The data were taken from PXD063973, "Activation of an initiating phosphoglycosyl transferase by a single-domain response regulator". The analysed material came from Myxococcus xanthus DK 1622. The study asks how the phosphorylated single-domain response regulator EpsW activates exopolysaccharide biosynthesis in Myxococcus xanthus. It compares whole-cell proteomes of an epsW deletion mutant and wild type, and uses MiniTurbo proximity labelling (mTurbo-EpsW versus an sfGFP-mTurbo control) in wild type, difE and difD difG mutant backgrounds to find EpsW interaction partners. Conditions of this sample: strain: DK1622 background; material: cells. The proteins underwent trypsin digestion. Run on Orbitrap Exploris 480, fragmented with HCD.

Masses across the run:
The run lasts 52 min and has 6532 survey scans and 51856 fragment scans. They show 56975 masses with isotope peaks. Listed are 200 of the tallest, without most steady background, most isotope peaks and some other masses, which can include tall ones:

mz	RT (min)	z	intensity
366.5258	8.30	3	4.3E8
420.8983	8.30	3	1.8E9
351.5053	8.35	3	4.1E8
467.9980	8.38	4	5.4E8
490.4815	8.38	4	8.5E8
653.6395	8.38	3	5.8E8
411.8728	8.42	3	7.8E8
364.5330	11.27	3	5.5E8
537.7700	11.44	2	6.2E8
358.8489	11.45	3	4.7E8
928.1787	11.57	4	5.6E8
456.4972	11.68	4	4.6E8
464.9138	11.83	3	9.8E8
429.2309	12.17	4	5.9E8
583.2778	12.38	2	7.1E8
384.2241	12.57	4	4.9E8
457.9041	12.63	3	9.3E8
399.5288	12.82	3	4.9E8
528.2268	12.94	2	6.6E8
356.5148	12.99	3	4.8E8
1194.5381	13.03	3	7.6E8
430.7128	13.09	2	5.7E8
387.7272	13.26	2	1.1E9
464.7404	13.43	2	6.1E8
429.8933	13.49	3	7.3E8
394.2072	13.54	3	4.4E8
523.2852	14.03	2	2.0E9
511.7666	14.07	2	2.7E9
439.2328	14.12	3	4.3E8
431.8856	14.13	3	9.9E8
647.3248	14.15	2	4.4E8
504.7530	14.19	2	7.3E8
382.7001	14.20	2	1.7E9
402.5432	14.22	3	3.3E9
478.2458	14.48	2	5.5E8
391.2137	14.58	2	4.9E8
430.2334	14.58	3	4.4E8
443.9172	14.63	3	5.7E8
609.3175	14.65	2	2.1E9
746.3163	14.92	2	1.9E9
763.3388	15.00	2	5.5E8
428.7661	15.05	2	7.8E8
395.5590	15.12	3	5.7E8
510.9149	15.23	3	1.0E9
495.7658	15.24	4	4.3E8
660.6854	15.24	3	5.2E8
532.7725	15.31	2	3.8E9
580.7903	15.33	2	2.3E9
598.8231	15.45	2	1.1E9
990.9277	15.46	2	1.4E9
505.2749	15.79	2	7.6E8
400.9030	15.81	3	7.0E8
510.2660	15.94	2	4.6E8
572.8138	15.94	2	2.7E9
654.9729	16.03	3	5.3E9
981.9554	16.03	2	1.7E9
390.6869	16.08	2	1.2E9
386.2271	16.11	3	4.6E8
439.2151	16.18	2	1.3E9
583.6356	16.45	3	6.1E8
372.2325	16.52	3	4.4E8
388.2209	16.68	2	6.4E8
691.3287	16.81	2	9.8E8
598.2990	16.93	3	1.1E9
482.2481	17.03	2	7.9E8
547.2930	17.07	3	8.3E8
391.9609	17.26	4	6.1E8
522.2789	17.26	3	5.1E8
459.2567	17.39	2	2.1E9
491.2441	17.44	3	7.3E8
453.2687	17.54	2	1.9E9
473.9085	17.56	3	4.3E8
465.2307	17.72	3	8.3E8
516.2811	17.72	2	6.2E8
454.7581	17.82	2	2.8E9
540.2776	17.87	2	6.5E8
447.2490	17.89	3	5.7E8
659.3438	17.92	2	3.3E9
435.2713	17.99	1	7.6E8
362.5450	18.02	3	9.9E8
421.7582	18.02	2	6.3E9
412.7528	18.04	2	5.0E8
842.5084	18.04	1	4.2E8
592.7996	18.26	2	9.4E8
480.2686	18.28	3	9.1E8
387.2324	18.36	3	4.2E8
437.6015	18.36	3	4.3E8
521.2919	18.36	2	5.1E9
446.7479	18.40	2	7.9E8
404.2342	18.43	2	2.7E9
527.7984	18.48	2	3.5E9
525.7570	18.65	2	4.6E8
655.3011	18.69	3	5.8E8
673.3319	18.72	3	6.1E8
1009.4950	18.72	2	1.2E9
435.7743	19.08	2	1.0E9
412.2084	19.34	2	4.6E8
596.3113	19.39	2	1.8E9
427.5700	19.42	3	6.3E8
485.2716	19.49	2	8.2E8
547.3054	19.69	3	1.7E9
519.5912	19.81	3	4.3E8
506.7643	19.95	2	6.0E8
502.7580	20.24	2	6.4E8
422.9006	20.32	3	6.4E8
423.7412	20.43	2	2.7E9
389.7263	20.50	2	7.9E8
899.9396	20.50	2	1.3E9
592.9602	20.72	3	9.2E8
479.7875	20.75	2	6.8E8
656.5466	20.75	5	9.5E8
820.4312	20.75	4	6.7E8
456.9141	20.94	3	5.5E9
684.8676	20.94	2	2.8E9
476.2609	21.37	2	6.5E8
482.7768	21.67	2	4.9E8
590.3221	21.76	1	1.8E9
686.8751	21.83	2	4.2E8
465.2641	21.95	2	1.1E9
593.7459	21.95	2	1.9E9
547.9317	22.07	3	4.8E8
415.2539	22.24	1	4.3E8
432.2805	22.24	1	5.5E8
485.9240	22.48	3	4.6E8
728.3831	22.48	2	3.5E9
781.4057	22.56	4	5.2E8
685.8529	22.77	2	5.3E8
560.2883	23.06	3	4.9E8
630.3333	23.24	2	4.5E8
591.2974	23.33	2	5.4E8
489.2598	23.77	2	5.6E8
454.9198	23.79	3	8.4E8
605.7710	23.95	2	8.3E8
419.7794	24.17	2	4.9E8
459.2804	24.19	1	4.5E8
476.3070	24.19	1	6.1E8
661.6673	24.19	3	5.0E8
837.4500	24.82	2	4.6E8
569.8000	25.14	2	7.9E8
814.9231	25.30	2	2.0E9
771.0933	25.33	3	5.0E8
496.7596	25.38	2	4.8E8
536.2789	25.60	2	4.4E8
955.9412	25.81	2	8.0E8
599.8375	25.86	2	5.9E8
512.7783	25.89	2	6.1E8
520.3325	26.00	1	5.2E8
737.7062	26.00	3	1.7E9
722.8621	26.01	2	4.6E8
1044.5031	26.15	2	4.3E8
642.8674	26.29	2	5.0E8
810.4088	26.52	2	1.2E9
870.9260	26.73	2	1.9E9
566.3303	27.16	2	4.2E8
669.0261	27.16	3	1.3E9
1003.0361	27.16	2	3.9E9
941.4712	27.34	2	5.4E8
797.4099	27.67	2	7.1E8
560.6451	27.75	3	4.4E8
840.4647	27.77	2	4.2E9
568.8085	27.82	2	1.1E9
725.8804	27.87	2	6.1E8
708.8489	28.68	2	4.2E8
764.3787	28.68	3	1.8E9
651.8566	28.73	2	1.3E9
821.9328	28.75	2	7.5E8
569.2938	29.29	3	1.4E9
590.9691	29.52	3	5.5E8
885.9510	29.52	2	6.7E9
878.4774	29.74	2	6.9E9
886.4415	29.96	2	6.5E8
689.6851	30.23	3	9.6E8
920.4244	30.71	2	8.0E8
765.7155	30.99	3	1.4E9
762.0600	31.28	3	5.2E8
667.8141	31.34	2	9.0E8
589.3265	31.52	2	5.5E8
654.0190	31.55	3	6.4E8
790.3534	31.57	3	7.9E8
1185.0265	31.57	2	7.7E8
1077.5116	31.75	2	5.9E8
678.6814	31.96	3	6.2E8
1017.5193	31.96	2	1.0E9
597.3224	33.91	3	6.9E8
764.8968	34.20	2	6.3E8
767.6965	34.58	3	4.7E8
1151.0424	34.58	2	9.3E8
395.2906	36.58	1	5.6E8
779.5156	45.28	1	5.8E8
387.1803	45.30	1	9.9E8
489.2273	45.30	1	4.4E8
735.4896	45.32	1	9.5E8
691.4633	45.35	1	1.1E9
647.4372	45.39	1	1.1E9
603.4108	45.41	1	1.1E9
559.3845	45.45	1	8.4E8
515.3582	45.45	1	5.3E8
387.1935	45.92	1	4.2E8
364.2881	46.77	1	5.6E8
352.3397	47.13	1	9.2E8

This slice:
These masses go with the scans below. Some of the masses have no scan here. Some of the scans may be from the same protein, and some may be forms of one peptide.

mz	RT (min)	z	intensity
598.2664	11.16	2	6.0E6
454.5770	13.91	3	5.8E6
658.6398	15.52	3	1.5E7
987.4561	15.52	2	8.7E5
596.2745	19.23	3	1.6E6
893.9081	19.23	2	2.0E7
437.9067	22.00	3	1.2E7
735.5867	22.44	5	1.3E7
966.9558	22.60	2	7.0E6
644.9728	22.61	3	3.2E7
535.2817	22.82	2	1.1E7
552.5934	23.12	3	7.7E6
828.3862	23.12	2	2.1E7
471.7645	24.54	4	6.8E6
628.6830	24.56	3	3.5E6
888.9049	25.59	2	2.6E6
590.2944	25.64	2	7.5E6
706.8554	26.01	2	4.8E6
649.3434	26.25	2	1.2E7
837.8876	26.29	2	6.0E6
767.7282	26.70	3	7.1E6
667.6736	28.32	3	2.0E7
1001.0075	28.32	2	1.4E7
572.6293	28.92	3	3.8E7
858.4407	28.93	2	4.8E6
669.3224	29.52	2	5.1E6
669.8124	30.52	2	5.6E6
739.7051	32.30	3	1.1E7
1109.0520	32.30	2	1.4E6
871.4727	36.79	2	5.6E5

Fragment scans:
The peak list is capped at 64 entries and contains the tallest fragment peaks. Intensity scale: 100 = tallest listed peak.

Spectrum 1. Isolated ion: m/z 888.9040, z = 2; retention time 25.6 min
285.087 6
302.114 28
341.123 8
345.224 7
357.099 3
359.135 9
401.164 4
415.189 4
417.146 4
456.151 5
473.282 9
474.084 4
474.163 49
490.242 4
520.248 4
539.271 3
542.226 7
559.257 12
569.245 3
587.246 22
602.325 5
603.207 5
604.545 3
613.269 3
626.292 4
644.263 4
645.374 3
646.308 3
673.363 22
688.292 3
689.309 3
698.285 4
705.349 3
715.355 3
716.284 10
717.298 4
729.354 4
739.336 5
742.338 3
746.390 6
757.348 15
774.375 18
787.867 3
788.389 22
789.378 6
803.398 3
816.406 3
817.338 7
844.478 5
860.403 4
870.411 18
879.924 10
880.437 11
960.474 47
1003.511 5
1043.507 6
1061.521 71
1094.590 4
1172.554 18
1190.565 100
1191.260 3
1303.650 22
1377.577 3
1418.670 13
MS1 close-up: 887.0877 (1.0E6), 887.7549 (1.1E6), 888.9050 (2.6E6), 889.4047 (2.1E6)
Assignment: GDWDIETATDAEQGLR, probability 99%
Protein: histidine kinase (hsfB, Q1D1F8)
Fragment ions:
ion	m/z
y3	345.224
y4	473.282
y5	602.325
y6	673.363
y7	788.389
y9	960.474
y10	1061.521
y11	1190.565
y12	1303.650
y13	1418.670
b3	359.135
b4	474.163
b5	587.246
b6	716.284
b7	817.338
y10-18	1043.507
y11-18	1172.554
b3-18	341.123
b4-18	456.151
a6	688.292
internal-DW	302.114

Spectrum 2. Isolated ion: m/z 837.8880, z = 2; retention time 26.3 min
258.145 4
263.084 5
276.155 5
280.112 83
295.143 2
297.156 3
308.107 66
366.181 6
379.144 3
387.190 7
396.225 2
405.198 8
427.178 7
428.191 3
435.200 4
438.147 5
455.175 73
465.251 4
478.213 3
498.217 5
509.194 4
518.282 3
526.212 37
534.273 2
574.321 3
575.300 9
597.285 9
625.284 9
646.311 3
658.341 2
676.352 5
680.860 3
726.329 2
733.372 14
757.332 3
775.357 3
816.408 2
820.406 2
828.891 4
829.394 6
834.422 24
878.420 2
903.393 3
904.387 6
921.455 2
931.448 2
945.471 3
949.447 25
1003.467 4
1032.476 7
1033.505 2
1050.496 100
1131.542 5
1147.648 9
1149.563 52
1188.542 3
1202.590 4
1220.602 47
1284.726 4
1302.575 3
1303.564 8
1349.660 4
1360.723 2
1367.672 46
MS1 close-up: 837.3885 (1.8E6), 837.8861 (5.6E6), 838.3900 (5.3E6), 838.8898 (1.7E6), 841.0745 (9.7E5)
Assignment: C(cam)FFAVTDTGTGIEEK, probability 99%
Protein: histidine kinase (hsfB, Q1D1F8)
Fragment ions:
ion	m/z
y2	276.155
y3	405.198
y4	518.282
y5	575.300
y6	676.352
y7	733.372
y8	834.422
y9	949.447
y10	1050.496
y11	1149.563
y12	1220.602
y13	1367.672
b2	308.107
b3	455.175
b4	526.212
b5	625.284
b6	726.329
y2-18	258.145
y3-18	387.190
y6-18	658.341
y8-18	816.408
y10-18	1032.476
y12-18	1202.590
y13-18	1349.660
a2	280.112
a3	427.178
a4	498.217
a5	597.285
prec-18^2	828.891
internal-FF	295.143
internal-FFA	366.181
internal-FFAV	465.251
prec-18^2+i	829.394

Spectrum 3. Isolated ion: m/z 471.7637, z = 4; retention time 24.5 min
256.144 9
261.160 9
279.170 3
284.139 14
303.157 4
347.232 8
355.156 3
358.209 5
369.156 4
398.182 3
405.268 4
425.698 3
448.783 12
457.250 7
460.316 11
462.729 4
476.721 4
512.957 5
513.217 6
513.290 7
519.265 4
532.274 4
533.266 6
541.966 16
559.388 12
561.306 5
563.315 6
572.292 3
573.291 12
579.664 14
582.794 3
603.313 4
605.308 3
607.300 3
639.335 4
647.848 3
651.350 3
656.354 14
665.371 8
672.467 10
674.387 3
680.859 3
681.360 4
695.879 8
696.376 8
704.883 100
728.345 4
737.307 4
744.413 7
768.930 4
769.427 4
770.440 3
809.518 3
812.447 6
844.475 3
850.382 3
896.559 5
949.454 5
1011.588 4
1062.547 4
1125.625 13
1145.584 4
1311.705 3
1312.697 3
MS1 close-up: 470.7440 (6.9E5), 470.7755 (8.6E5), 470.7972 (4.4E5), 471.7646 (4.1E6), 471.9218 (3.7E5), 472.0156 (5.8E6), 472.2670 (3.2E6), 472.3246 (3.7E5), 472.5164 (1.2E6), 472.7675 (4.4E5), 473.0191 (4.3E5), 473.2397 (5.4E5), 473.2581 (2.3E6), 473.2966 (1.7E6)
Assignment: FISKPWNDSHLVLTVK, probability 99%
Protein: histidine kinase (hsfB, Q1D1F8)
Fragment ions:
ion	m/z
y3	347.232
y4	460.316
y5	559.388
y6	672.467
y7	809.518
y7^2	405.268
y8	896.559
y8^2	448.783
y9	1011.588
y10	1125.625
y10^2	563.315
y11	1311.705
y11^2	656.354
y12^2	704.883
y13^2	768.930
y13^3	512.957
y14^2	812.447
y14^3	541.966
y15^3	579.664
b2	261.160
y11-17^2	647.848
y12-18^2	695.879
y12-17^2	696.376
internal-PW-28	256.144
internal-PW	284.139
internal-PWN	398.182
y13^3+i	513.290
y13^2+i	769.427
y11+i	1312.697

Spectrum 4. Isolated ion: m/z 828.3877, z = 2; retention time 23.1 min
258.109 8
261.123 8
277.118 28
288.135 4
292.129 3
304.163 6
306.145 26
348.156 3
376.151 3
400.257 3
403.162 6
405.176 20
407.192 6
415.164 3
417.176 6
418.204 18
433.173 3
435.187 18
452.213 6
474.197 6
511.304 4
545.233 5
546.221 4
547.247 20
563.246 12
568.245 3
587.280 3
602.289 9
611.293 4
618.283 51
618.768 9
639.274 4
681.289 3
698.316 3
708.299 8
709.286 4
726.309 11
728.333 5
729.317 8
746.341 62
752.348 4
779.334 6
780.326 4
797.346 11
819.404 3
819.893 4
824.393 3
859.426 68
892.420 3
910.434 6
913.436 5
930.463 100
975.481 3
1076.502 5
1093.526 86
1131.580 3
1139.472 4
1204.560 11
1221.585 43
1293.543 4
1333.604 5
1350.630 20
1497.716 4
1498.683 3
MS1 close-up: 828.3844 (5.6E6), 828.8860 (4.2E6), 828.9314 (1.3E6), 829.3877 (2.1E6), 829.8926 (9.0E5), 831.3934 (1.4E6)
Assignment: SAFEQYALQAENER, probability 99%
Protein: histidine kinase (hsfB, Q1D1F8)
Fragment ions:
ion	m/z
y2	304.163
y3	418.204
y4	547.247
y5	618.283
y6	746.341
y7	859.426
y8	930.463
y9	1093.526
y10	1221.585
y10^2	611.293
y11	1350.630
b3	306.145
b4	435.187
b5	563.246
b6	726.309
b7	797.346
b8	910.434
y6-18	728.333
y6-17	729.317
y8-17	913.436
y9-17	1076.502
y10-17	1204.560
y10-18^2	602.289
y11-17	1333.604
b3-18	288.135
b4-18	417.176
b5-18	545.233
b5-17	546.221
b6-18	708.299
b6-17	709.286
b7-18	779.334
b7-17	780.326
b8-18	892.420
a4	407.192
a6	698.316
internal-EQ	258.109
internal-FE	277.118
internal-QY	292.129
internal-AFE	348.156
internal-FEQ	405.176

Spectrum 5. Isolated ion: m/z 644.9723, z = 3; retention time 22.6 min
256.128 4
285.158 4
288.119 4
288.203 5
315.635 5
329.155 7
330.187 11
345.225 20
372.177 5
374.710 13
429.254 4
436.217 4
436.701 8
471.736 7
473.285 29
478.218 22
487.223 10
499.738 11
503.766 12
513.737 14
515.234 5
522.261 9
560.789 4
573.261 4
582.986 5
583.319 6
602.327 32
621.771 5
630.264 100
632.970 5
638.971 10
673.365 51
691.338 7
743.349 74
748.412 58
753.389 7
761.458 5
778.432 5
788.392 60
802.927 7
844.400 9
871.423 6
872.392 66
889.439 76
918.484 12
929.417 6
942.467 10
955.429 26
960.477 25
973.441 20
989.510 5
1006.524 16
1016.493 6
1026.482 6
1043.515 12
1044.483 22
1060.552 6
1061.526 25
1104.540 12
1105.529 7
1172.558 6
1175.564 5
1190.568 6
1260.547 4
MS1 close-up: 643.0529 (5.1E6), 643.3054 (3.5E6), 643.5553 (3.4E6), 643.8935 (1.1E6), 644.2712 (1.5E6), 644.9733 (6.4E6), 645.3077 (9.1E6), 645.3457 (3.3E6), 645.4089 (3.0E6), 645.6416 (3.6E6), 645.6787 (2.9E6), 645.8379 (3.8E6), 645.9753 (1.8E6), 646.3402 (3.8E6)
Compared with scan 1, this peptide measures about 156.10 Da heavier. Recurring here: scan 1's y3, y4, y5, y6, y7, y9, y10 and y11. Moved by the same mass: that scan's b3 to 515.234 (b4 here), b4 to 630.264 (b5 here), b5 to 743.349 (b6 here), b6 to 872.392 (b7 here), b7 to 973.441 (b8 here).
Assignment: RGDWDIETATDAEQGLR, probability 99%
Protein: histidine kinase (hsfB, Q1D1F8)
Fragment ions:
ion	m/z
y2	288.203
y3	345.225
y4	473.285
y5	602.327
y6	673.365
y7	788.392
y8	889.439
y9	960.477
y10	1061.526
y11	1190.568
b3	329.155
b4	515.234
b5	630.264
b5^2	315.635
b6	743.349
b6^2	372.177
b7	872.392
b7^2	436.701
b8	973.441
b8^2	487.223
b9	1044.483
b10^2	573.261
b11	1260.547
y8-18	871.423
y8-18^2	436.217
y9-18	942.467
y9-18^2	471.736
y10-18	1043.515
y10-18^2	522.261
y11-18	1172.558
b8-18	955.429
b8-18^2	478.218
b9-18^2	513.737
b11-18^2	621.771
a7	844.400
prec-18^3	638.971
internal-ATD	288.119

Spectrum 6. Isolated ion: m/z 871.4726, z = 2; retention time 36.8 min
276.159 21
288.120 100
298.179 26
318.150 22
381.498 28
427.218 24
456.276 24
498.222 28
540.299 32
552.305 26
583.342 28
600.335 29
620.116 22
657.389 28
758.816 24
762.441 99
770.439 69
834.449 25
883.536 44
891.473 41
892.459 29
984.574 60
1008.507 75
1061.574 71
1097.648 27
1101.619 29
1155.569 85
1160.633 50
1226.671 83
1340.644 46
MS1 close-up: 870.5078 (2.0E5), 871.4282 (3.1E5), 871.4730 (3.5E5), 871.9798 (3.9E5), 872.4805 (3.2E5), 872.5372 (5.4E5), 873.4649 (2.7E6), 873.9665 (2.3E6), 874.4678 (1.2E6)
Assignment: SMPTVELTLGLADGLPK, probability 90%
Protein: histidine kinase (hsfB, Q1D1F8)
Fragment ions:
ion	m/z
y6	600.335
y8	770.439
y9	883.536
y10	984.574
y11	1097.648
y15^2	762.441
internal-PTV	298.179
internal-PTVE	427.218
internal-PTVEL	540.299
Likely also present: SEALNAFGNDAVYIEK (2+), giving b3 288.120, y4 552.305, y9 1008.507, y10 1155.569, y12 1340.644

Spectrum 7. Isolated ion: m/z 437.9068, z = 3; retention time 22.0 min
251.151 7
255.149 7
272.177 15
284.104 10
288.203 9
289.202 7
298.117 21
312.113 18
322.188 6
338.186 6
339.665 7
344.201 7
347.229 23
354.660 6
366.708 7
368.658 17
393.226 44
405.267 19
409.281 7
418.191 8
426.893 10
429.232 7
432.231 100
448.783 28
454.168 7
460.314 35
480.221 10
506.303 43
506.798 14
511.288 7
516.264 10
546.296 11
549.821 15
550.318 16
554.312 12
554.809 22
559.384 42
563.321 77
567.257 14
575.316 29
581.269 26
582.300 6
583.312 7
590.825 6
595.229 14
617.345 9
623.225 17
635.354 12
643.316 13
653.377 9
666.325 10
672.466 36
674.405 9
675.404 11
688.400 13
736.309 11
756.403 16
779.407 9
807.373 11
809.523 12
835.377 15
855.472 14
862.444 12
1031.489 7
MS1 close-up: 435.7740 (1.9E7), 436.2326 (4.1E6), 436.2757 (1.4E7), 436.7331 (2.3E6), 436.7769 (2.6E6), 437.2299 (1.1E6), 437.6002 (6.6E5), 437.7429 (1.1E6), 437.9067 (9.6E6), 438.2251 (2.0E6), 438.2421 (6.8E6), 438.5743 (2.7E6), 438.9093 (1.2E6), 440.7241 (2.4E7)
Against scan 3, this peptide measures about 572.33 Da lighter. The peaks in common include scan 3's y3, y4, y5, y6, y7, y7^2, y8^2 and y10^2.
Assignment: WNDSHLVLTVK, probability 99%
Protein: histidine kinase (hsfB, Q1D1F8)
Fragment ions:
ion	m/z
y3	347.229
y4	460.314
y5	559.384
y6	672.466
y7	809.523
y7^2	405.267
y8^2	448.783
y10^2	563.321
b10^2	583.312
y10-18^2	554.312
y10-17^2	554.809
b2-17	284.104
b5-17	623.225
b5-17^2	312.113
b6-17	736.309
b6-17^2	368.658
b7-17	835.377
b7-17^2	418.191
prec-17^3	432.231
internal-HL	251.151
internal-SHL	338.186
internal-NDSH	454.168

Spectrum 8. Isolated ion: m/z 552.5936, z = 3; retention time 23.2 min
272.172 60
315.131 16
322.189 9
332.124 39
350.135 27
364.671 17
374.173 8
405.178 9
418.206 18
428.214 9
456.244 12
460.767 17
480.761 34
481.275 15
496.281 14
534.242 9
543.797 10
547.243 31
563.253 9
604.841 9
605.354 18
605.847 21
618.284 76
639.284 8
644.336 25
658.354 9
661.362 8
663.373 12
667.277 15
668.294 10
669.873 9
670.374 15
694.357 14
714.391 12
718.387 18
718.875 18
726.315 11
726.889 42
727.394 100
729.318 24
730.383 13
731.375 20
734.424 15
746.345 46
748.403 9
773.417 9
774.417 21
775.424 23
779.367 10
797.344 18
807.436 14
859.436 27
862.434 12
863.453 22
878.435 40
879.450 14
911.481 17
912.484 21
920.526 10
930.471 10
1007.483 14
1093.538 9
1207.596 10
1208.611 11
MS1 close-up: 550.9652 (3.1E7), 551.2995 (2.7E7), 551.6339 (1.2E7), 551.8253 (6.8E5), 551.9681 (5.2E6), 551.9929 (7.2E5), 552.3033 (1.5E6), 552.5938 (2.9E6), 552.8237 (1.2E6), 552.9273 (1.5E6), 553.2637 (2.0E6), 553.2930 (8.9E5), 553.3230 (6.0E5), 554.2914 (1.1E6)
The same neutral mass as scan 4, in a different charge state and at about the same time. The peaks in common include that scan's b7, y3, y4, y5, y6, y7, y8 and y9.
Assignment: SAFEQYALQAENER, probability 99%
Protein: histidine kinase (hsfB, Q1D1F8)
Fragment ions:
ion	m/z
y3	418.206
y4	547.243
y5	618.284
y6	746.345
y7	859.436
y8	930.471
y9	1093.538
b5	563.253
b6	726.315
b7	797.344
y6-17	729.318
y6-18^2	364.671
internal-AEN	315.131
internal-FEQ	405.178

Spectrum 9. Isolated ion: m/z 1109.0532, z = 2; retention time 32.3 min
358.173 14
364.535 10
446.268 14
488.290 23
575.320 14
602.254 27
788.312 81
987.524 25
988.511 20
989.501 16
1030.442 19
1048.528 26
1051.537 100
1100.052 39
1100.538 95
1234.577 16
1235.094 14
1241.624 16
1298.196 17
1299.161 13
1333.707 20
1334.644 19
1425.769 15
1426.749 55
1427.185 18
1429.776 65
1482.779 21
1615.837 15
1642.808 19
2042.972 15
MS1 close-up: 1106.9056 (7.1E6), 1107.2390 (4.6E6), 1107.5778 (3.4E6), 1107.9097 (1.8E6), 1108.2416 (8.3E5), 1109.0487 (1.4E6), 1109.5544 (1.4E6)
Assignment: DAGRSDADLESLGLIEESALR, probability 90%
Protein: histidine kinase (hsfB, Q1D1F8)
Fragment ions:
ion	m/z
y4	446.268
y5	575.320
y13	1429.776
y15	1615.837
y18^2	987.524
y20^2	1051.537
b6	602.254
b8	788.312
b10	1030.442
b16	1642.808
b20	2042.972
prec-18^2	1100.052
prec-17^2	1100.538

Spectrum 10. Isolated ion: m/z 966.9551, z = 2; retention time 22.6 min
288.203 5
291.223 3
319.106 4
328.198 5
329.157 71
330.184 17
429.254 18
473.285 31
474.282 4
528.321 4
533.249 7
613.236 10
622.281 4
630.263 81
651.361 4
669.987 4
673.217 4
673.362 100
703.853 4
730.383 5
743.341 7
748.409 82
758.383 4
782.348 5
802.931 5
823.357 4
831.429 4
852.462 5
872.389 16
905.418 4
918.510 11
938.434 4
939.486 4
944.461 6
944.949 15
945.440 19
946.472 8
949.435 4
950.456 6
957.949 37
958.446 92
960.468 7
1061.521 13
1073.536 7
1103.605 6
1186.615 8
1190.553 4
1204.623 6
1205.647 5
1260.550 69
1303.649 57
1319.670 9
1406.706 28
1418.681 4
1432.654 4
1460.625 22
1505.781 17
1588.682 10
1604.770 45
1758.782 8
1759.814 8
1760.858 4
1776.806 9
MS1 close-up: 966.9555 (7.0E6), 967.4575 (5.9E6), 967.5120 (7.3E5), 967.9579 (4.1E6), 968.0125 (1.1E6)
The same neutral mass as scan 5, at another charge and at about the same time. Shared peaks include scan 5's b7, b11, y2, y4, y6, y9, y10 and y11.
Assignment: RGDWDIETATDAEQGLR, probability 99%
Protein: histidine kinase (hsfB, Q1D1F8)
Fragment ions:
ion	m/z
y2	288.203
y4	473.285
y6	673.362
y9	960.468
y10	1061.521
y11	1190.553
y12	1303.649
y13	1418.681
y14	1604.770
y16	1776.806
b3	329.157
b5	630.263
b6	743.341
b7	872.389
b11	1260.550
b13	1460.625
b14	1588.682
b15^2	823.357
b16	1758.782
y3-17	328.198
b5-17	613.236
prec-18^2	957.949
prec-17^2	958.446
Likely also present: VMVVVSDTGQGIPPEHLR (2+), giving b3 330.184, b4 429.254, b5 528.321, y5 651.361, b7 730.383, y6 748.409, b8 831.429, y8 918.510, b12 1186.615, y12 1319.670, y13 1406.706

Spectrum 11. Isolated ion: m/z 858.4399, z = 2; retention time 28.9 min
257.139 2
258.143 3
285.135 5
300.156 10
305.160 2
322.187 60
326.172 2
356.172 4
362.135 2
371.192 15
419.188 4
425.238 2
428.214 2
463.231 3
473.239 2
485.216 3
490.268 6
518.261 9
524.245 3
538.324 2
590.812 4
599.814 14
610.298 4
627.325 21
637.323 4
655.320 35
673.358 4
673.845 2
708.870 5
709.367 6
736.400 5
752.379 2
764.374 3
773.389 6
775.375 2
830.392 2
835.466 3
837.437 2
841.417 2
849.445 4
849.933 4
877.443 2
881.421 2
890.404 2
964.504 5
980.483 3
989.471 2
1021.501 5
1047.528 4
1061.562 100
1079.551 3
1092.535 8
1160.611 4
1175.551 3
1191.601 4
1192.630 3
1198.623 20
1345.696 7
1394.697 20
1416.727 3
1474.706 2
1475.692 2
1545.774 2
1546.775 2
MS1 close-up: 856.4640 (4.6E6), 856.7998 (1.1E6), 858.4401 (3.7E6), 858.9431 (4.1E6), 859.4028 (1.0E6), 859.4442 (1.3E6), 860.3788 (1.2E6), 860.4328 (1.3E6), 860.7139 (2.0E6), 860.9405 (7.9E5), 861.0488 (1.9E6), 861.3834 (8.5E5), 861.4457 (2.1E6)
Assignment: AVEAFHPEVVISDFR, probability 99%
Protein: histidine kinase (hsfB, Q1D1F8)
Fragment ions:
ion	m/z
y2	322.187
y4	524.245
y5	637.323
y6	736.400
y7	835.466
y8	964.504
y9	1061.562
y10	1198.623
y10^2	599.814
y11	1345.696
y12	1416.727
y12^2	708.870
y13	1545.774
y13^2	773.389
b3	300.156
b4	371.192
b5	518.261
b6	655.320
b7	752.379
b8	881.421
b9	980.483
b10	1079.551
b11	1192.630
b13	1394.697
y2-17	305.160
y10-18^2	590.812
a5	490.268
a6	627.325
prec-18^2	849.445
prec-17^2	849.933
internal-FH-28	257.139
internal-FH	285.135
internal-PEV	326.172
internal-AFH	356.172
internal-PEVV	425.238
internal-HPEV	463.231
internal-EAFH	485.216
internal-PEVVI	538.324
y12^2+i	709.367
y13+i	1546.775

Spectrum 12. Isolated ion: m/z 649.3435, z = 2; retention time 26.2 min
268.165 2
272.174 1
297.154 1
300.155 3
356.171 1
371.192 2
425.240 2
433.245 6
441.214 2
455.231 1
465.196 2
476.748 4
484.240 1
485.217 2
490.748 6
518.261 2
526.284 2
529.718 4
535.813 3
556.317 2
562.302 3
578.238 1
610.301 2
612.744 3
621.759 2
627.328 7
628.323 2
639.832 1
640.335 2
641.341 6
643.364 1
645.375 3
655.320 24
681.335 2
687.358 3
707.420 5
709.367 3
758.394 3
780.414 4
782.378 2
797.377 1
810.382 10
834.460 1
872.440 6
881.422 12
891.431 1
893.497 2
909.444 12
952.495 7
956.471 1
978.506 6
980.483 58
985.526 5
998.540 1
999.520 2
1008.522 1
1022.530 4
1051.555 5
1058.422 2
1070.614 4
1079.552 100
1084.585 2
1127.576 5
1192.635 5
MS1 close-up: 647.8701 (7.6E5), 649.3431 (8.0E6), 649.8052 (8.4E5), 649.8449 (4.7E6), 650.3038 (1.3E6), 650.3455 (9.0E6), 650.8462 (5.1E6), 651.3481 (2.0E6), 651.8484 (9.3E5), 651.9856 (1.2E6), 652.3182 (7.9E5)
Against scan 11, this peptide measures about 418.19 Da lighter. Shared peaks include scan 11's b3, b4, b5, b6, b8, b9, b10 and b11. Shifted by that mass: that scan's y9 to 643.364 (y6 here), y10 to 780.414 (y7 here), y12 to 998.540 (y9 here), y13 to 1127.576 (y10 here).
Assignment: AVEAFHPEVVIS, probability 99%
Protein: histidine kinase (hsfB, Q1D1F8)
Fragment ions:
ion	m/z
y6	643.364
y7	780.414
y9	998.540
y10	1127.576
b3	300.155
b4	371.192
b5	518.261
b6	655.320
b8	881.422
b8^2	441.214
b9	980.483
b9^2	490.748
b10	1079.552
b11	1192.635
a6	627.328
a9	952.495
a10	1051.555
prec-18^2	640.335
internal-AFH	356.171
internal-PEVV	425.240
internal-EAFH	485.217

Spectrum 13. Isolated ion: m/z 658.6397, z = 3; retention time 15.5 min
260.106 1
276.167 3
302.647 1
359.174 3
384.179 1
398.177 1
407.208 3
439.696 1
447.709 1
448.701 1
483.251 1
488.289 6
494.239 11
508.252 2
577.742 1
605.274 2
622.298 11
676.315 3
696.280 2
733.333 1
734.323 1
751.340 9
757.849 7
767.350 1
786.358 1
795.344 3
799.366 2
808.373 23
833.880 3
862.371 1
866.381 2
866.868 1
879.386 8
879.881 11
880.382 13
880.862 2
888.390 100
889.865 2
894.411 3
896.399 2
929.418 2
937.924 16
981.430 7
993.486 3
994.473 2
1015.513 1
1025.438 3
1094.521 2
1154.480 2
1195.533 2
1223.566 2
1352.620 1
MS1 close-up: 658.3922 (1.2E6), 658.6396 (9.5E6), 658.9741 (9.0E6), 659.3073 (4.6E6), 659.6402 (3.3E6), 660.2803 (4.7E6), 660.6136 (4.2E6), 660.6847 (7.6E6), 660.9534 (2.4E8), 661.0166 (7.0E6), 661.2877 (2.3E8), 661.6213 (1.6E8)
Assignment: VVC(cam)TYRDVTEEQSMTR, probability 99%
Protein: histidine kinase (hsfB, Q1D1F8)
Fragment ions:
ion	m/z
y2	276.167
y3	407.208
y4	494.239
y5	622.298
y6	751.340
y7	880.382
y8	981.430
y10	1195.533
y11^2	676.315
y12^2	757.849
y13^2	808.373
y14^2	888.390
y15^2	937.924
b3	359.174
b7	894.411
b7^2	447.709
b8	993.486
b9	1094.521
b10	1223.566
b11	1352.620
y5-18^2	302.647
y6-18	733.333
y6-17	734.323
y7-18	862.371
y13-18^2	799.366
y14-18^2	879.386
y14-17^2	879.881
y15-17^2	929.418
b5-18	605.274
internal-VC(cam)	260.106

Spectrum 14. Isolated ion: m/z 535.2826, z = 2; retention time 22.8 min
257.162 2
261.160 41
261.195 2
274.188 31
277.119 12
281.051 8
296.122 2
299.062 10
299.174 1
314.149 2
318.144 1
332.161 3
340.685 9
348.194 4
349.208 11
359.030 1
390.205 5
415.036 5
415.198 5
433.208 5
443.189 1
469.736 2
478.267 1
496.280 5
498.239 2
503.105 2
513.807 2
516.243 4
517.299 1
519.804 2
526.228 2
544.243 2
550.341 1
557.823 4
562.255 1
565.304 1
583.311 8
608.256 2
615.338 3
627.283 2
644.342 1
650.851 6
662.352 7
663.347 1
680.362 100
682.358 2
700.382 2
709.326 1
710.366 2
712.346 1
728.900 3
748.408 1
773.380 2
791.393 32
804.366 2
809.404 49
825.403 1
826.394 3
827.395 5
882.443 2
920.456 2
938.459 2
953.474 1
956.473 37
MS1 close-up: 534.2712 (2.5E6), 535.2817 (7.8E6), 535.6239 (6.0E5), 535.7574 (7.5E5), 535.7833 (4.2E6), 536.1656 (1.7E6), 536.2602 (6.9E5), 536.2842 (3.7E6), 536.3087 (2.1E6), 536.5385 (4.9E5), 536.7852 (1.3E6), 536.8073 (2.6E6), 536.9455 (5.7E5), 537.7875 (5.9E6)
Assignment: IFEPSFTTK, probability 99%
Protein: histidine kinase (hsfB, Q1D1F8)
Fragment ions:
ion	m/z
y3	349.208
y4	496.280
y5	583.311
y6	680.362
y6^2	340.685
y7	809.404
y8	956.473
b2	261.160
b3	390.205
y4-18	478.267
y5-18	565.304
y6-18	662.352
y7-18	791.393
y8-18	938.459
y8-18^2	469.736
internal-FE	277.119
internal-PSF-18	314.149
internal-PSF	332.161
internal-PSFT	433.208

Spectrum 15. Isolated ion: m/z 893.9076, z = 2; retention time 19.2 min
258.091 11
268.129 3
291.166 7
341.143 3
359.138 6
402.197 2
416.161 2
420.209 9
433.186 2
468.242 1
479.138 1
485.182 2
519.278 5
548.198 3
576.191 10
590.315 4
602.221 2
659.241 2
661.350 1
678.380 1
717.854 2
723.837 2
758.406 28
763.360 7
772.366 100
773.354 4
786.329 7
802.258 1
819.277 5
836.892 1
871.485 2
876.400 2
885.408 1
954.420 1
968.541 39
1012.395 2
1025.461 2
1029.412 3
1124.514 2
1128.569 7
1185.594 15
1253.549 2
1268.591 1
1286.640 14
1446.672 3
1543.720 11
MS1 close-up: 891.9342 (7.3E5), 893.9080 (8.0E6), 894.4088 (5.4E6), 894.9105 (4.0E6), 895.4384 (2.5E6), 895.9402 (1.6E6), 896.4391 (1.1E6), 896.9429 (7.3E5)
Assignment: NEPC(cam)TGC(cam)PLPAAVESGK, probability 99%
Protein: histidine kinase (hsfB, Q1D1F8)
Fragment ions:
ion	m/z
y3	291.166
y4	420.209
y5	519.278
y6	590.315
y7	661.350
y8	758.406
y9	871.485
y10	968.541
y11	1128.569
y12	1185.594
y13	1286.640
y14	1446.672
y14^2	723.837
y15	1543.720
y15^2	772.366
y16^2	836.892
b3	341.143
b5	602.221
b6	659.241
b7	819.277
b9	1029.412
y4-18	402.197
y15-18^2	763.360
b9-17	1012.395
internal-PC(cam)	258.091
internal-PC(cam)T	359.138
internal-PC(cam)TG	416.161
internal-PAAVE	468.242
internal-C(cam)TGC(cam)	479.138
internal-PC(cam)TGC(cam)	576.191

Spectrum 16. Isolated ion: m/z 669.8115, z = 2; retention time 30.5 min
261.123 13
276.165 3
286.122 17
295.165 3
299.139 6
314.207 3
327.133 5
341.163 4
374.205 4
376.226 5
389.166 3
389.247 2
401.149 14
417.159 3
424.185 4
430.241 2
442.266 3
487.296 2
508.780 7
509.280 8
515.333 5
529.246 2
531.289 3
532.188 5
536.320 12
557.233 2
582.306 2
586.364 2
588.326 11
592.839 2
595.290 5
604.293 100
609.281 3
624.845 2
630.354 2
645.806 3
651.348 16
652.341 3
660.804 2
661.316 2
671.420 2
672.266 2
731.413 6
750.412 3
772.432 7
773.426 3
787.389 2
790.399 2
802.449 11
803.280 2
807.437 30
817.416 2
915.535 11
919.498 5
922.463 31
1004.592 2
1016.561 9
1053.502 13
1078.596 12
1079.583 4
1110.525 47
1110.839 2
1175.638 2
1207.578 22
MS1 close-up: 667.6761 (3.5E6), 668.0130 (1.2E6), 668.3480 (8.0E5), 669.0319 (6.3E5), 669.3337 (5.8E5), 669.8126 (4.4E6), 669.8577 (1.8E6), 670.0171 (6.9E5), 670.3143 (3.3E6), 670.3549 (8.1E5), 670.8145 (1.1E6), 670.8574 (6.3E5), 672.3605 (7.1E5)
Assignment: MPGMN(deam)GVDFLTR, probability 99%
Protein: histidine kinase (hsfB, Q1D1F8)
Fragment ions:
ion	m/z
y2	276.165
y3	389.247
y4	536.320
y5	651.348
y6	750.412
y7	807.437
y8	922.463
y9	1053.502
y10	1110.525
y11	1207.578
y11^2	604.293
b3	286.122
b4	417.159
b5	532.188
y11-18^2	595.290
a4	389.166
prec-18^2	660.804
internal-PGMN(deam)	401.149

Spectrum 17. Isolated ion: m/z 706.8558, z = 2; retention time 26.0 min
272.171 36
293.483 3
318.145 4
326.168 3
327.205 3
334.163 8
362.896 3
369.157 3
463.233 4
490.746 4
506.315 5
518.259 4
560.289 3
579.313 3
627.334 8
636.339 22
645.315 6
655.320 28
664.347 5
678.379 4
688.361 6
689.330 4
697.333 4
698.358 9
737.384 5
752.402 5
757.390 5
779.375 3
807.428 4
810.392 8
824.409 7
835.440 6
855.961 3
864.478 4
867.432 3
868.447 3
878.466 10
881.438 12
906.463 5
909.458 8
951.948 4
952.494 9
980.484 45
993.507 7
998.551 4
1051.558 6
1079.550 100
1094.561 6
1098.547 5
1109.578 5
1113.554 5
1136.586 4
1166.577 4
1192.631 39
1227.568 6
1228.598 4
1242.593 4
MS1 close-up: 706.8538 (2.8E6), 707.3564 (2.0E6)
Compared with scan 12, this peptide measures about 115.02 Da heavier. The peaks in common include that scan's b5, b6, b9, b9^2, b10 and b11. Moved by the same mass: scan 12's y9 to 1113.554 (y10 here), y10 to 1242.593 (y11 here).
Assignment: AVEAFHPEVVISD, probability 99%
Protein: histidine kinase (hsfB, Q1D1F8)
Fragment ions:
ion	m/z
y3	334.163
y10	1113.554
y11	1242.593
b5	518.259
b6	655.320
b9	980.484
b9^2	490.746
b10	1079.550
b11	1192.631
a10	1051.558
internal-PEV	326.168

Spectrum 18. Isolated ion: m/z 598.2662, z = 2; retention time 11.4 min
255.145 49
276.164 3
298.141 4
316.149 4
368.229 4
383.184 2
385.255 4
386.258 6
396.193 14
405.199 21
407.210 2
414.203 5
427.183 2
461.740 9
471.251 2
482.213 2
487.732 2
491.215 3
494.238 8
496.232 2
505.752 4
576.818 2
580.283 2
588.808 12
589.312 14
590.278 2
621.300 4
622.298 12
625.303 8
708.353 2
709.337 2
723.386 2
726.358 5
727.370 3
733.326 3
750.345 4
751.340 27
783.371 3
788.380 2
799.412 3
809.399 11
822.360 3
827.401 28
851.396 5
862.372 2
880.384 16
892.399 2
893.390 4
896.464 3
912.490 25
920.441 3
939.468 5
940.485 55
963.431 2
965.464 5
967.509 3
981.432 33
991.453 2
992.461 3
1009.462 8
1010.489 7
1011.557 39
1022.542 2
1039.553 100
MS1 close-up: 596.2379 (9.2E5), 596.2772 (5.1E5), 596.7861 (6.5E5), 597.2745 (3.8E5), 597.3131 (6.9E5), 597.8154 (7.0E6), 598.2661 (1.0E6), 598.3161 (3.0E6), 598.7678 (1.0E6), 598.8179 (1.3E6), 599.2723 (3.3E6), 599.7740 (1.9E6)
Relative to scan 13, this peptide measures about 778.38 Da lighter. Recurring here: that scan's y2, y3, y4, y5, y6, y7 and y8. Moved by the same mass: scan 13's b9 to 316.149 (b3 here).
Assignment: DVTEEQSMTR, probability 99%
Protein: histidine kinase (hsfB, Q1D1F8)
Fragment ions:
ion	m/z
y2	276.164
y3	407.210
y4	494.238
y5	622.298
y6	751.340
y7	880.384
y8	981.432
y8^2	491.215
b3	316.149
y6-18	733.326
y7-18	862.372
y8-18	963.431
y8-18^2	482.213
b3-18	298.141
b4-18	427.183

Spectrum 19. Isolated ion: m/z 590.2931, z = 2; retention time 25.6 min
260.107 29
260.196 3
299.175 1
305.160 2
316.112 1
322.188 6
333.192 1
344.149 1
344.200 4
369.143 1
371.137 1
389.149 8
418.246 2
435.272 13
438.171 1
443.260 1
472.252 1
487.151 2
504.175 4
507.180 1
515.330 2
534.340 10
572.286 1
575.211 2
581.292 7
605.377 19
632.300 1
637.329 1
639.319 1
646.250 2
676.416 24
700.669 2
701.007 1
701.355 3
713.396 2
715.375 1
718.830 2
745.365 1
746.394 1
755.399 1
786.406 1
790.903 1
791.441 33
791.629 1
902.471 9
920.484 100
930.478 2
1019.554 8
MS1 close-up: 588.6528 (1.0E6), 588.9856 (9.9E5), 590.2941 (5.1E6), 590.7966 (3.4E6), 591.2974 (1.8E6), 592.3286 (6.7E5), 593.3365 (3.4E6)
Assignment: C(cam)VEDAAVLFR, probability 99%
Protein: histidine kinase (hsfB, Q1D1F8)
Fragment ions:
ion	m/z
y2	322.188
y3	435.272
y4	534.340
y5	605.377
y6	676.416
y7	791.441
y8	920.484
y9	1019.554
b2	260.107
b3	389.149
b4	504.175
b5	575.211
b6	646.250
y2-17	305.160
y3-17	418.246
y8-18	902.471
b3-18	371.137
prec-18^2	581.292
internal-EDA	316.112

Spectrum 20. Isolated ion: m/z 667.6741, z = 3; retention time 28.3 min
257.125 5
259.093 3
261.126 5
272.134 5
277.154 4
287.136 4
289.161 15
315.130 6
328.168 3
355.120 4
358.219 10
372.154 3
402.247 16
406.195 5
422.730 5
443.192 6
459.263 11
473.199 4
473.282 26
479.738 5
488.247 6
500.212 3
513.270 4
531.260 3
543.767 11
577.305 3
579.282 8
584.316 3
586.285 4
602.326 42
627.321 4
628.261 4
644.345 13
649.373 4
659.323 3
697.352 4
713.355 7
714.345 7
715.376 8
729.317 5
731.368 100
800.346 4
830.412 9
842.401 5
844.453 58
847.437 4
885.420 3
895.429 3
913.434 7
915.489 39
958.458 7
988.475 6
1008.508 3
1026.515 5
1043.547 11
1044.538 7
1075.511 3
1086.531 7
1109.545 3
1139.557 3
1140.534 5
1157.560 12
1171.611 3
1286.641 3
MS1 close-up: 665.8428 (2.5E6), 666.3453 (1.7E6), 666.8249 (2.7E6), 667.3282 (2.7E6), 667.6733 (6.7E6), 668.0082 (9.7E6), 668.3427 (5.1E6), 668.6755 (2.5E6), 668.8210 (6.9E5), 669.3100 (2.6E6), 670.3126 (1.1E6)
Assignment: IMLTGQADQQAIEEAINR, probability 99%
Protein: histidine kinase (hsfB, Q1D1F8)
Fragment ions:
ion	m/z
y2	289.161
y3	402.247
y4	473.282
y5	602.326
y6	731.368
y7	844.453
y7^2	422.730
y8	915.489
y9	1043.547
y10	1171.611
y11	1286.641
b3	358.219
b4	459.263
b6	644.345
b7	715.376
b8	830.412
b9	958.458
b10	1086.531
b11	1157.560
y2-17	272.134
y5-18	584.316
y6-18	713.355
y6-17	714.345
y9-17	1026.515
y9-18^2	513.270
y10-18^2	577.305
b6-17	627.321
b11-18	1139.557
b11-17	1140.534
internal-QQ	257.125
internal-EE	259.093
internal-TGQ	287.136
internal-QAD	315.130
internal-DQQ	372.154
internal-QADQ	443.192

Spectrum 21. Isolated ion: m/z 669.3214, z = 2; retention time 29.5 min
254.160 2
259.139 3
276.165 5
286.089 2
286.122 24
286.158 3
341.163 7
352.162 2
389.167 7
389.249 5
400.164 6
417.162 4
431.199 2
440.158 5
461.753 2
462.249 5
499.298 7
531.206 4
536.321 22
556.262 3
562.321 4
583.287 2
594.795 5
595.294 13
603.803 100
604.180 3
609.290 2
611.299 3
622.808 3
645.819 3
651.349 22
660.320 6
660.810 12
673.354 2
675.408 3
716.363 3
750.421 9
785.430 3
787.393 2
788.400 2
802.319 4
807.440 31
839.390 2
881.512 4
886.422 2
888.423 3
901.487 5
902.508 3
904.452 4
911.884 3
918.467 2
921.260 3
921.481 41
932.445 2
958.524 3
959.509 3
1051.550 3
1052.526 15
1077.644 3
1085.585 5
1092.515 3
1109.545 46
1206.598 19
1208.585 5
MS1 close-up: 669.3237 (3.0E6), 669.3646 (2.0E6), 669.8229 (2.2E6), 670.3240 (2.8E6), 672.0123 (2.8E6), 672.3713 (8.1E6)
Relative to scan 16, this peptide measures about 0.98 Da lighter. Recurring here: scan 16's b3, b4, y2, y3, y4, y5, y6 and y7. Shifted by that mass: that scan's b5 to 531.206, y8 to 921.481, y9 to 1052.526, y10 to 1109.545, y11 to 1206.598.
Assignment: MPGMNGVDFLTR, probability 99%
Protein: histidine kinase (hsfB, Q1D1F8)
Fragment ions:
ion	m/z
y2	276.165
y3	389.249
y4	536.321
y5	651.349
y6	750.421
y7	807.440
y8	921.481
y9	1052.526
y10	1109.545
y11	1206.598
y11^2	603.803
b3	286.122
b4	417.162
b5	531.206
b8	802.319
y2-17	259.139
y8-17	904.452
y10-17	1092.515
y11-18^2	594.795
y11-17^2	595.294
a4	389.167
prec-18^2	660.320
prec-17^2	660.810
internal-PGMN	400.164

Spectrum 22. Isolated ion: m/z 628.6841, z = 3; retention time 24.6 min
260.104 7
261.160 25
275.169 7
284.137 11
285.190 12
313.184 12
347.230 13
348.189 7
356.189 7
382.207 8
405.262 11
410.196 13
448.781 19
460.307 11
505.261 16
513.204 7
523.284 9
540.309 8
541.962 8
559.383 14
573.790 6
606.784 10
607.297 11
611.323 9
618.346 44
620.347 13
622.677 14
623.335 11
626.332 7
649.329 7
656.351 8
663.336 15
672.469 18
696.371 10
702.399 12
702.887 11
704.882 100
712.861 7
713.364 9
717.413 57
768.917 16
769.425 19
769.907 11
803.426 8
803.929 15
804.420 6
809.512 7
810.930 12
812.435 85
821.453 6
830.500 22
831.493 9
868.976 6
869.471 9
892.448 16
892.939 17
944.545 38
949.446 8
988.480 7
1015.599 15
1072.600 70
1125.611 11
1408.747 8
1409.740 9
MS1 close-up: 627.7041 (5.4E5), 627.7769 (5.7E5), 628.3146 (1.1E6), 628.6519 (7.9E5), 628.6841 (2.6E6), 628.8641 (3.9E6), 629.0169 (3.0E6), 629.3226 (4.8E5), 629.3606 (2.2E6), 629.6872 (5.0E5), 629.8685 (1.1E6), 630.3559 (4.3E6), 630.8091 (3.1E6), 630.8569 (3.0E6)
The same neutral mass as scan 3, at another charge and at about the same time. Recurring here: that scan's y7^2, y8^2, y10, y11^2, y12^2, y13^2, y14^2 and y14^3.
Assignment: FISKPWNDSHLVLTVK, probability 99%
Protein: histidine kinase (hsfB, Q1D1F8)
Fragment ions:
ion	m/z
y3	347.230
y4	460.307
y5	559.383
y6	672.469
y7	809.512
y7^2	405.262
y8^2	448.781
y10	1125.611
y11^2	656.351
y12	1408.747
y12^2	704.882
y13^2	768.917
y14^2	812.435
y14^3	541.962
y15^2	868.976
b2	261.160
b3	348.189
b8	988.480
b10^2	606.784
b11^2	663.336
b12^2	712.861
b13^2	769.425
b15^2	869.471
y12-17^2	696.371
y14-18^2	803.426
y14-17^2	803.929
b14-18^2	810.930
prec-18^3	622.677
internal-PW	284.137
internal-SKP	313.184
internal-PWND	513.204
b12^2+i	713.364
y12+i	1409.740

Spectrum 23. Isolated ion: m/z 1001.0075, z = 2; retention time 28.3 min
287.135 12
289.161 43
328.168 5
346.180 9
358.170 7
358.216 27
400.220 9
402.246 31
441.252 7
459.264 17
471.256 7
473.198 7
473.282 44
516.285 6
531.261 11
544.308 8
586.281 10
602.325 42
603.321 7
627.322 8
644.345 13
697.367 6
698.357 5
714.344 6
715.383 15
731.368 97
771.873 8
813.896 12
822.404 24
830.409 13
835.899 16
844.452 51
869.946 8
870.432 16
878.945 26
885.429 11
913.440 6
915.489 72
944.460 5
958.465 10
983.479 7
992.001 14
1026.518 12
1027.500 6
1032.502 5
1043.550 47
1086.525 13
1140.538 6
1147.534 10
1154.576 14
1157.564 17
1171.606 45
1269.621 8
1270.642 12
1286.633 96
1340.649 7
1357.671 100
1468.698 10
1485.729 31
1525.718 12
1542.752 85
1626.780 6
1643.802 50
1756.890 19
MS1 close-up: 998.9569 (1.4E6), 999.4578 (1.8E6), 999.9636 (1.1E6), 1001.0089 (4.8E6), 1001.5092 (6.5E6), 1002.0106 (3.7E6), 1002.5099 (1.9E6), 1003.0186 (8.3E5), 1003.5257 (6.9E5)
Same neutral mass as scan 20, at another charge and at about the same time. Recurring here: that scan's y4, y5, y6, y7, y8, y9, y10 and y11.
Assignment: IMLTGQADQQAIEEAINR, probability 99%
Protein: histidine kinase (hsfB, Q1D1F8)
Fragment ions:
ion	m/z
y2	289.161
y3	402.246
y4	473.282
y5	602.325
y6	731.368
y7	844.452
y8	915.489
y9	1043.550
y10	1171.606
y11	1286.633
y12	1357.671
y13	1485.729
y14	1542.752
y14^2	771.873
y15	1643.802
y15^2	822.404
y16	1756.890
y16^2	878.945
y17^2	944.460
b3	358.216
b4	459.264
b5	516.285
b6	644.345
b7	715.383
b8	830.409
b9	958.465
b10	1086.525
b11	1157.564
b12	1270.642
y6-17	714.344
y9-17	1026.518
y10-17	1154.576
y12-17	1340.649
y13-17	1468.698
y14-17	1525.718
y15-17	1626.780
y15-17^2	813.896
y16-18^2	869.946
y16-17^2	870.432
b4-18	441.252
b6-17	627.322
b7-18	697.367
b7-17	698.357
b11-17	1140.538
prec-18^2	992.001
internal-TGQ	287.135
internal-MLT-18	328.168
internal-MLT	346.180
internal-TGQA	358.170
internal-LTGQ	400.220

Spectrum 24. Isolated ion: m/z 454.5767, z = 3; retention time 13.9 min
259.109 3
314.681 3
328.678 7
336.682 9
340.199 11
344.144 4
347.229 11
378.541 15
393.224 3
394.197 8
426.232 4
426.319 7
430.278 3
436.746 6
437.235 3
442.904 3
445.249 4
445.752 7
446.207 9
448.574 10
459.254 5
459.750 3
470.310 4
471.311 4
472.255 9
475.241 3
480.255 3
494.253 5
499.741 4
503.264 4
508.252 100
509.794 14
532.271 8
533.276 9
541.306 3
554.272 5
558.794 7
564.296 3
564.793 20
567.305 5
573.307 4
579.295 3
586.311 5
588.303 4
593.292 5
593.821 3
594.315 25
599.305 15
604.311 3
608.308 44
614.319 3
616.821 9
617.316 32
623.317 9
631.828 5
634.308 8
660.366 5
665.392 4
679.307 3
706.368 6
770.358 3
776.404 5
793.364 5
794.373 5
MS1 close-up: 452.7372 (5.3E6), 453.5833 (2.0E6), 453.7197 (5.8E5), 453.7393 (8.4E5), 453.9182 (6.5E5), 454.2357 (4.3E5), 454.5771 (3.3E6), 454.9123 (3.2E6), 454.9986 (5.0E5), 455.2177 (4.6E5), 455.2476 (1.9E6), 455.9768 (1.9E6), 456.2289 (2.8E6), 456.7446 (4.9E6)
Assignment: VEDRRPFDLSK, probability 99%
Protein: histidine kinase (hsfB, Q1D1F8)
Fragment ions:
ion	m/z
y3	347.229
y8^2	509.794
y8^3	340.199
y9^2	567.305
y9^3	378.541
y10^2	631.828
b3	344.144
b5^2	328.678
b8^2	508.252
b9^2	564.793
b10^2	608.308
y9-17^2	558.794
y10-17^2	623.317
b8-17^2	499.741
b10-18^2	599.305
prec-18^3	448.574

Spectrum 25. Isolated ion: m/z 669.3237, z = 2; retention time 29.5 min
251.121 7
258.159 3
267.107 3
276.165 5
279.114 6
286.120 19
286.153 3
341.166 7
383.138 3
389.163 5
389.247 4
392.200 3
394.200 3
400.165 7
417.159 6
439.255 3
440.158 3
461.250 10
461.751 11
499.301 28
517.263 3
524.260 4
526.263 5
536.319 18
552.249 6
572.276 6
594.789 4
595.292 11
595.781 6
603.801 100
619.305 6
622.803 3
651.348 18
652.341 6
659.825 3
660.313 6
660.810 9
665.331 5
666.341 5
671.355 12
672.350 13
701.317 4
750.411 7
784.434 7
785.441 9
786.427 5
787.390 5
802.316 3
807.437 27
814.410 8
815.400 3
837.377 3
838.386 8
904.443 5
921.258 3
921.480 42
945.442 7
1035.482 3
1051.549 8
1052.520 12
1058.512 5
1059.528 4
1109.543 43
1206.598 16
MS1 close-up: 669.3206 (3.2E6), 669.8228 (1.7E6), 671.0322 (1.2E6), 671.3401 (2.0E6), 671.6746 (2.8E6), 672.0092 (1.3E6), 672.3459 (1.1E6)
Same precursor as scan 21 and at about the same time. Recurring here: scan 21's y5, y6, y7, y8, y9, y10, y11 and y11^2.
Assignment: MPGMNGVDFLTR, probability 99%
Protein: histidine kinase (hsfB, Q1D1F8)
Fragment ions:
ion	m/z
y2	276.165
y3	389.247
y4	536.319
y5	651.348
y6	750.411
y7	807.437
y8	921.480
y8^2	461.250
y9	1052.520
y10	1109.543
y11	1206.598
y11^2	603.801
b3	286.120
b4	417.159
b8	802.316
y2-18	258.159
y8-17	904.443
y9-17	1035.482
y11-18^2	594.789
y11-17^2	595.292
prec-18^2	660.313
prec-17^2	660.810
internal-PGMN	400.165
y8^2+i	461.751

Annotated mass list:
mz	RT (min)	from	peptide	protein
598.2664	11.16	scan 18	DVTEEQSMTR	hsfB
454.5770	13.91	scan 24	VEDRRPFDLSK	hsfB
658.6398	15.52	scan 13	VVC(cam)TYRDVTEEQSMTR	hsfB
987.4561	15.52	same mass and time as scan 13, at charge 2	VVC(cam)TYRDVTEEQSMTR	hsfB
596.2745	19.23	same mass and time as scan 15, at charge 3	NEPC(cam)TGC(cam)PLPAAVESGK	hsfB
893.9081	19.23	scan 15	NEPC(cam)TGC(cam)PLPAAVESGK	hsfB
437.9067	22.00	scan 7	WNDSHLVLTVK	hsfB
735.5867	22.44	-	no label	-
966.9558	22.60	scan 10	RGDWDIETATDAEQGLR	hsfB
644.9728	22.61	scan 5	RGDWDIETATDAEQGLR	hsfB
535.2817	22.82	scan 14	IFEPSFTTK	hsfB
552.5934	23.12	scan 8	SAFEQYALQAENER	hsfB
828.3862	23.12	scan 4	SAFEQYALQAENER	hsfB
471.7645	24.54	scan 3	FISKPWNDSHLVLTVK	hsfB
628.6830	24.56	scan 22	FISKPWNDSHLVLTVK	hsfB
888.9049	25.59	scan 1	GDWDIETATDAEQGLR	hsfB
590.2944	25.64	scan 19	C(cam)VEDAAVLFR	hsfB
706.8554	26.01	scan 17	AVEAFHPEVVISD	hsfB
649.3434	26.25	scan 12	AVEAFHPEVVIS	hsfB
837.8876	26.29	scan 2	C(cam)FFAVTDTGTGIEEK	hsfB
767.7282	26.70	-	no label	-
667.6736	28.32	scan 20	IMLTGQADQQAIEEAINR	hsfB
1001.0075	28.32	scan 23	IMLTGQADQQAIEEAINR	hsfB
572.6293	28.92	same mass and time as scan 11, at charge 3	AVEAFHPEVVISDFR	hsfB
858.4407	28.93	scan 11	AVEAFHPEVVISDFR	hsfB
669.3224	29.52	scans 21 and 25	MPGMNGVDFLTR	hsfB
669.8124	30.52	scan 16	MPGMN(deam)GVDFLTR	hsfB
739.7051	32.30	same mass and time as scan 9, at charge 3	DAGRSDADLESLGLIEESALR	hsfB
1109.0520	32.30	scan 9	DAGRSDADLESLGLIEESALR	hsfB
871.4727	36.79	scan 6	SMPTVELTLGLADGLPK	hsfB

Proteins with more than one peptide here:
- Scans 1, 2, 3, 4, 5, 6, 7, 8, 9, 10, 11, 12, 13, 14, 15, 16, 17, 18, 19, 20, 21, 22, 23, 24 and 25: 19 peptides of histidine kinase (hsfB, Q1D1F8). These scans cover residues 39-82, 93-110, 116-145, 235-251, 277-292, 331-351, 368-388, 393-409, 450-464 and 469-477 of its 527 residues.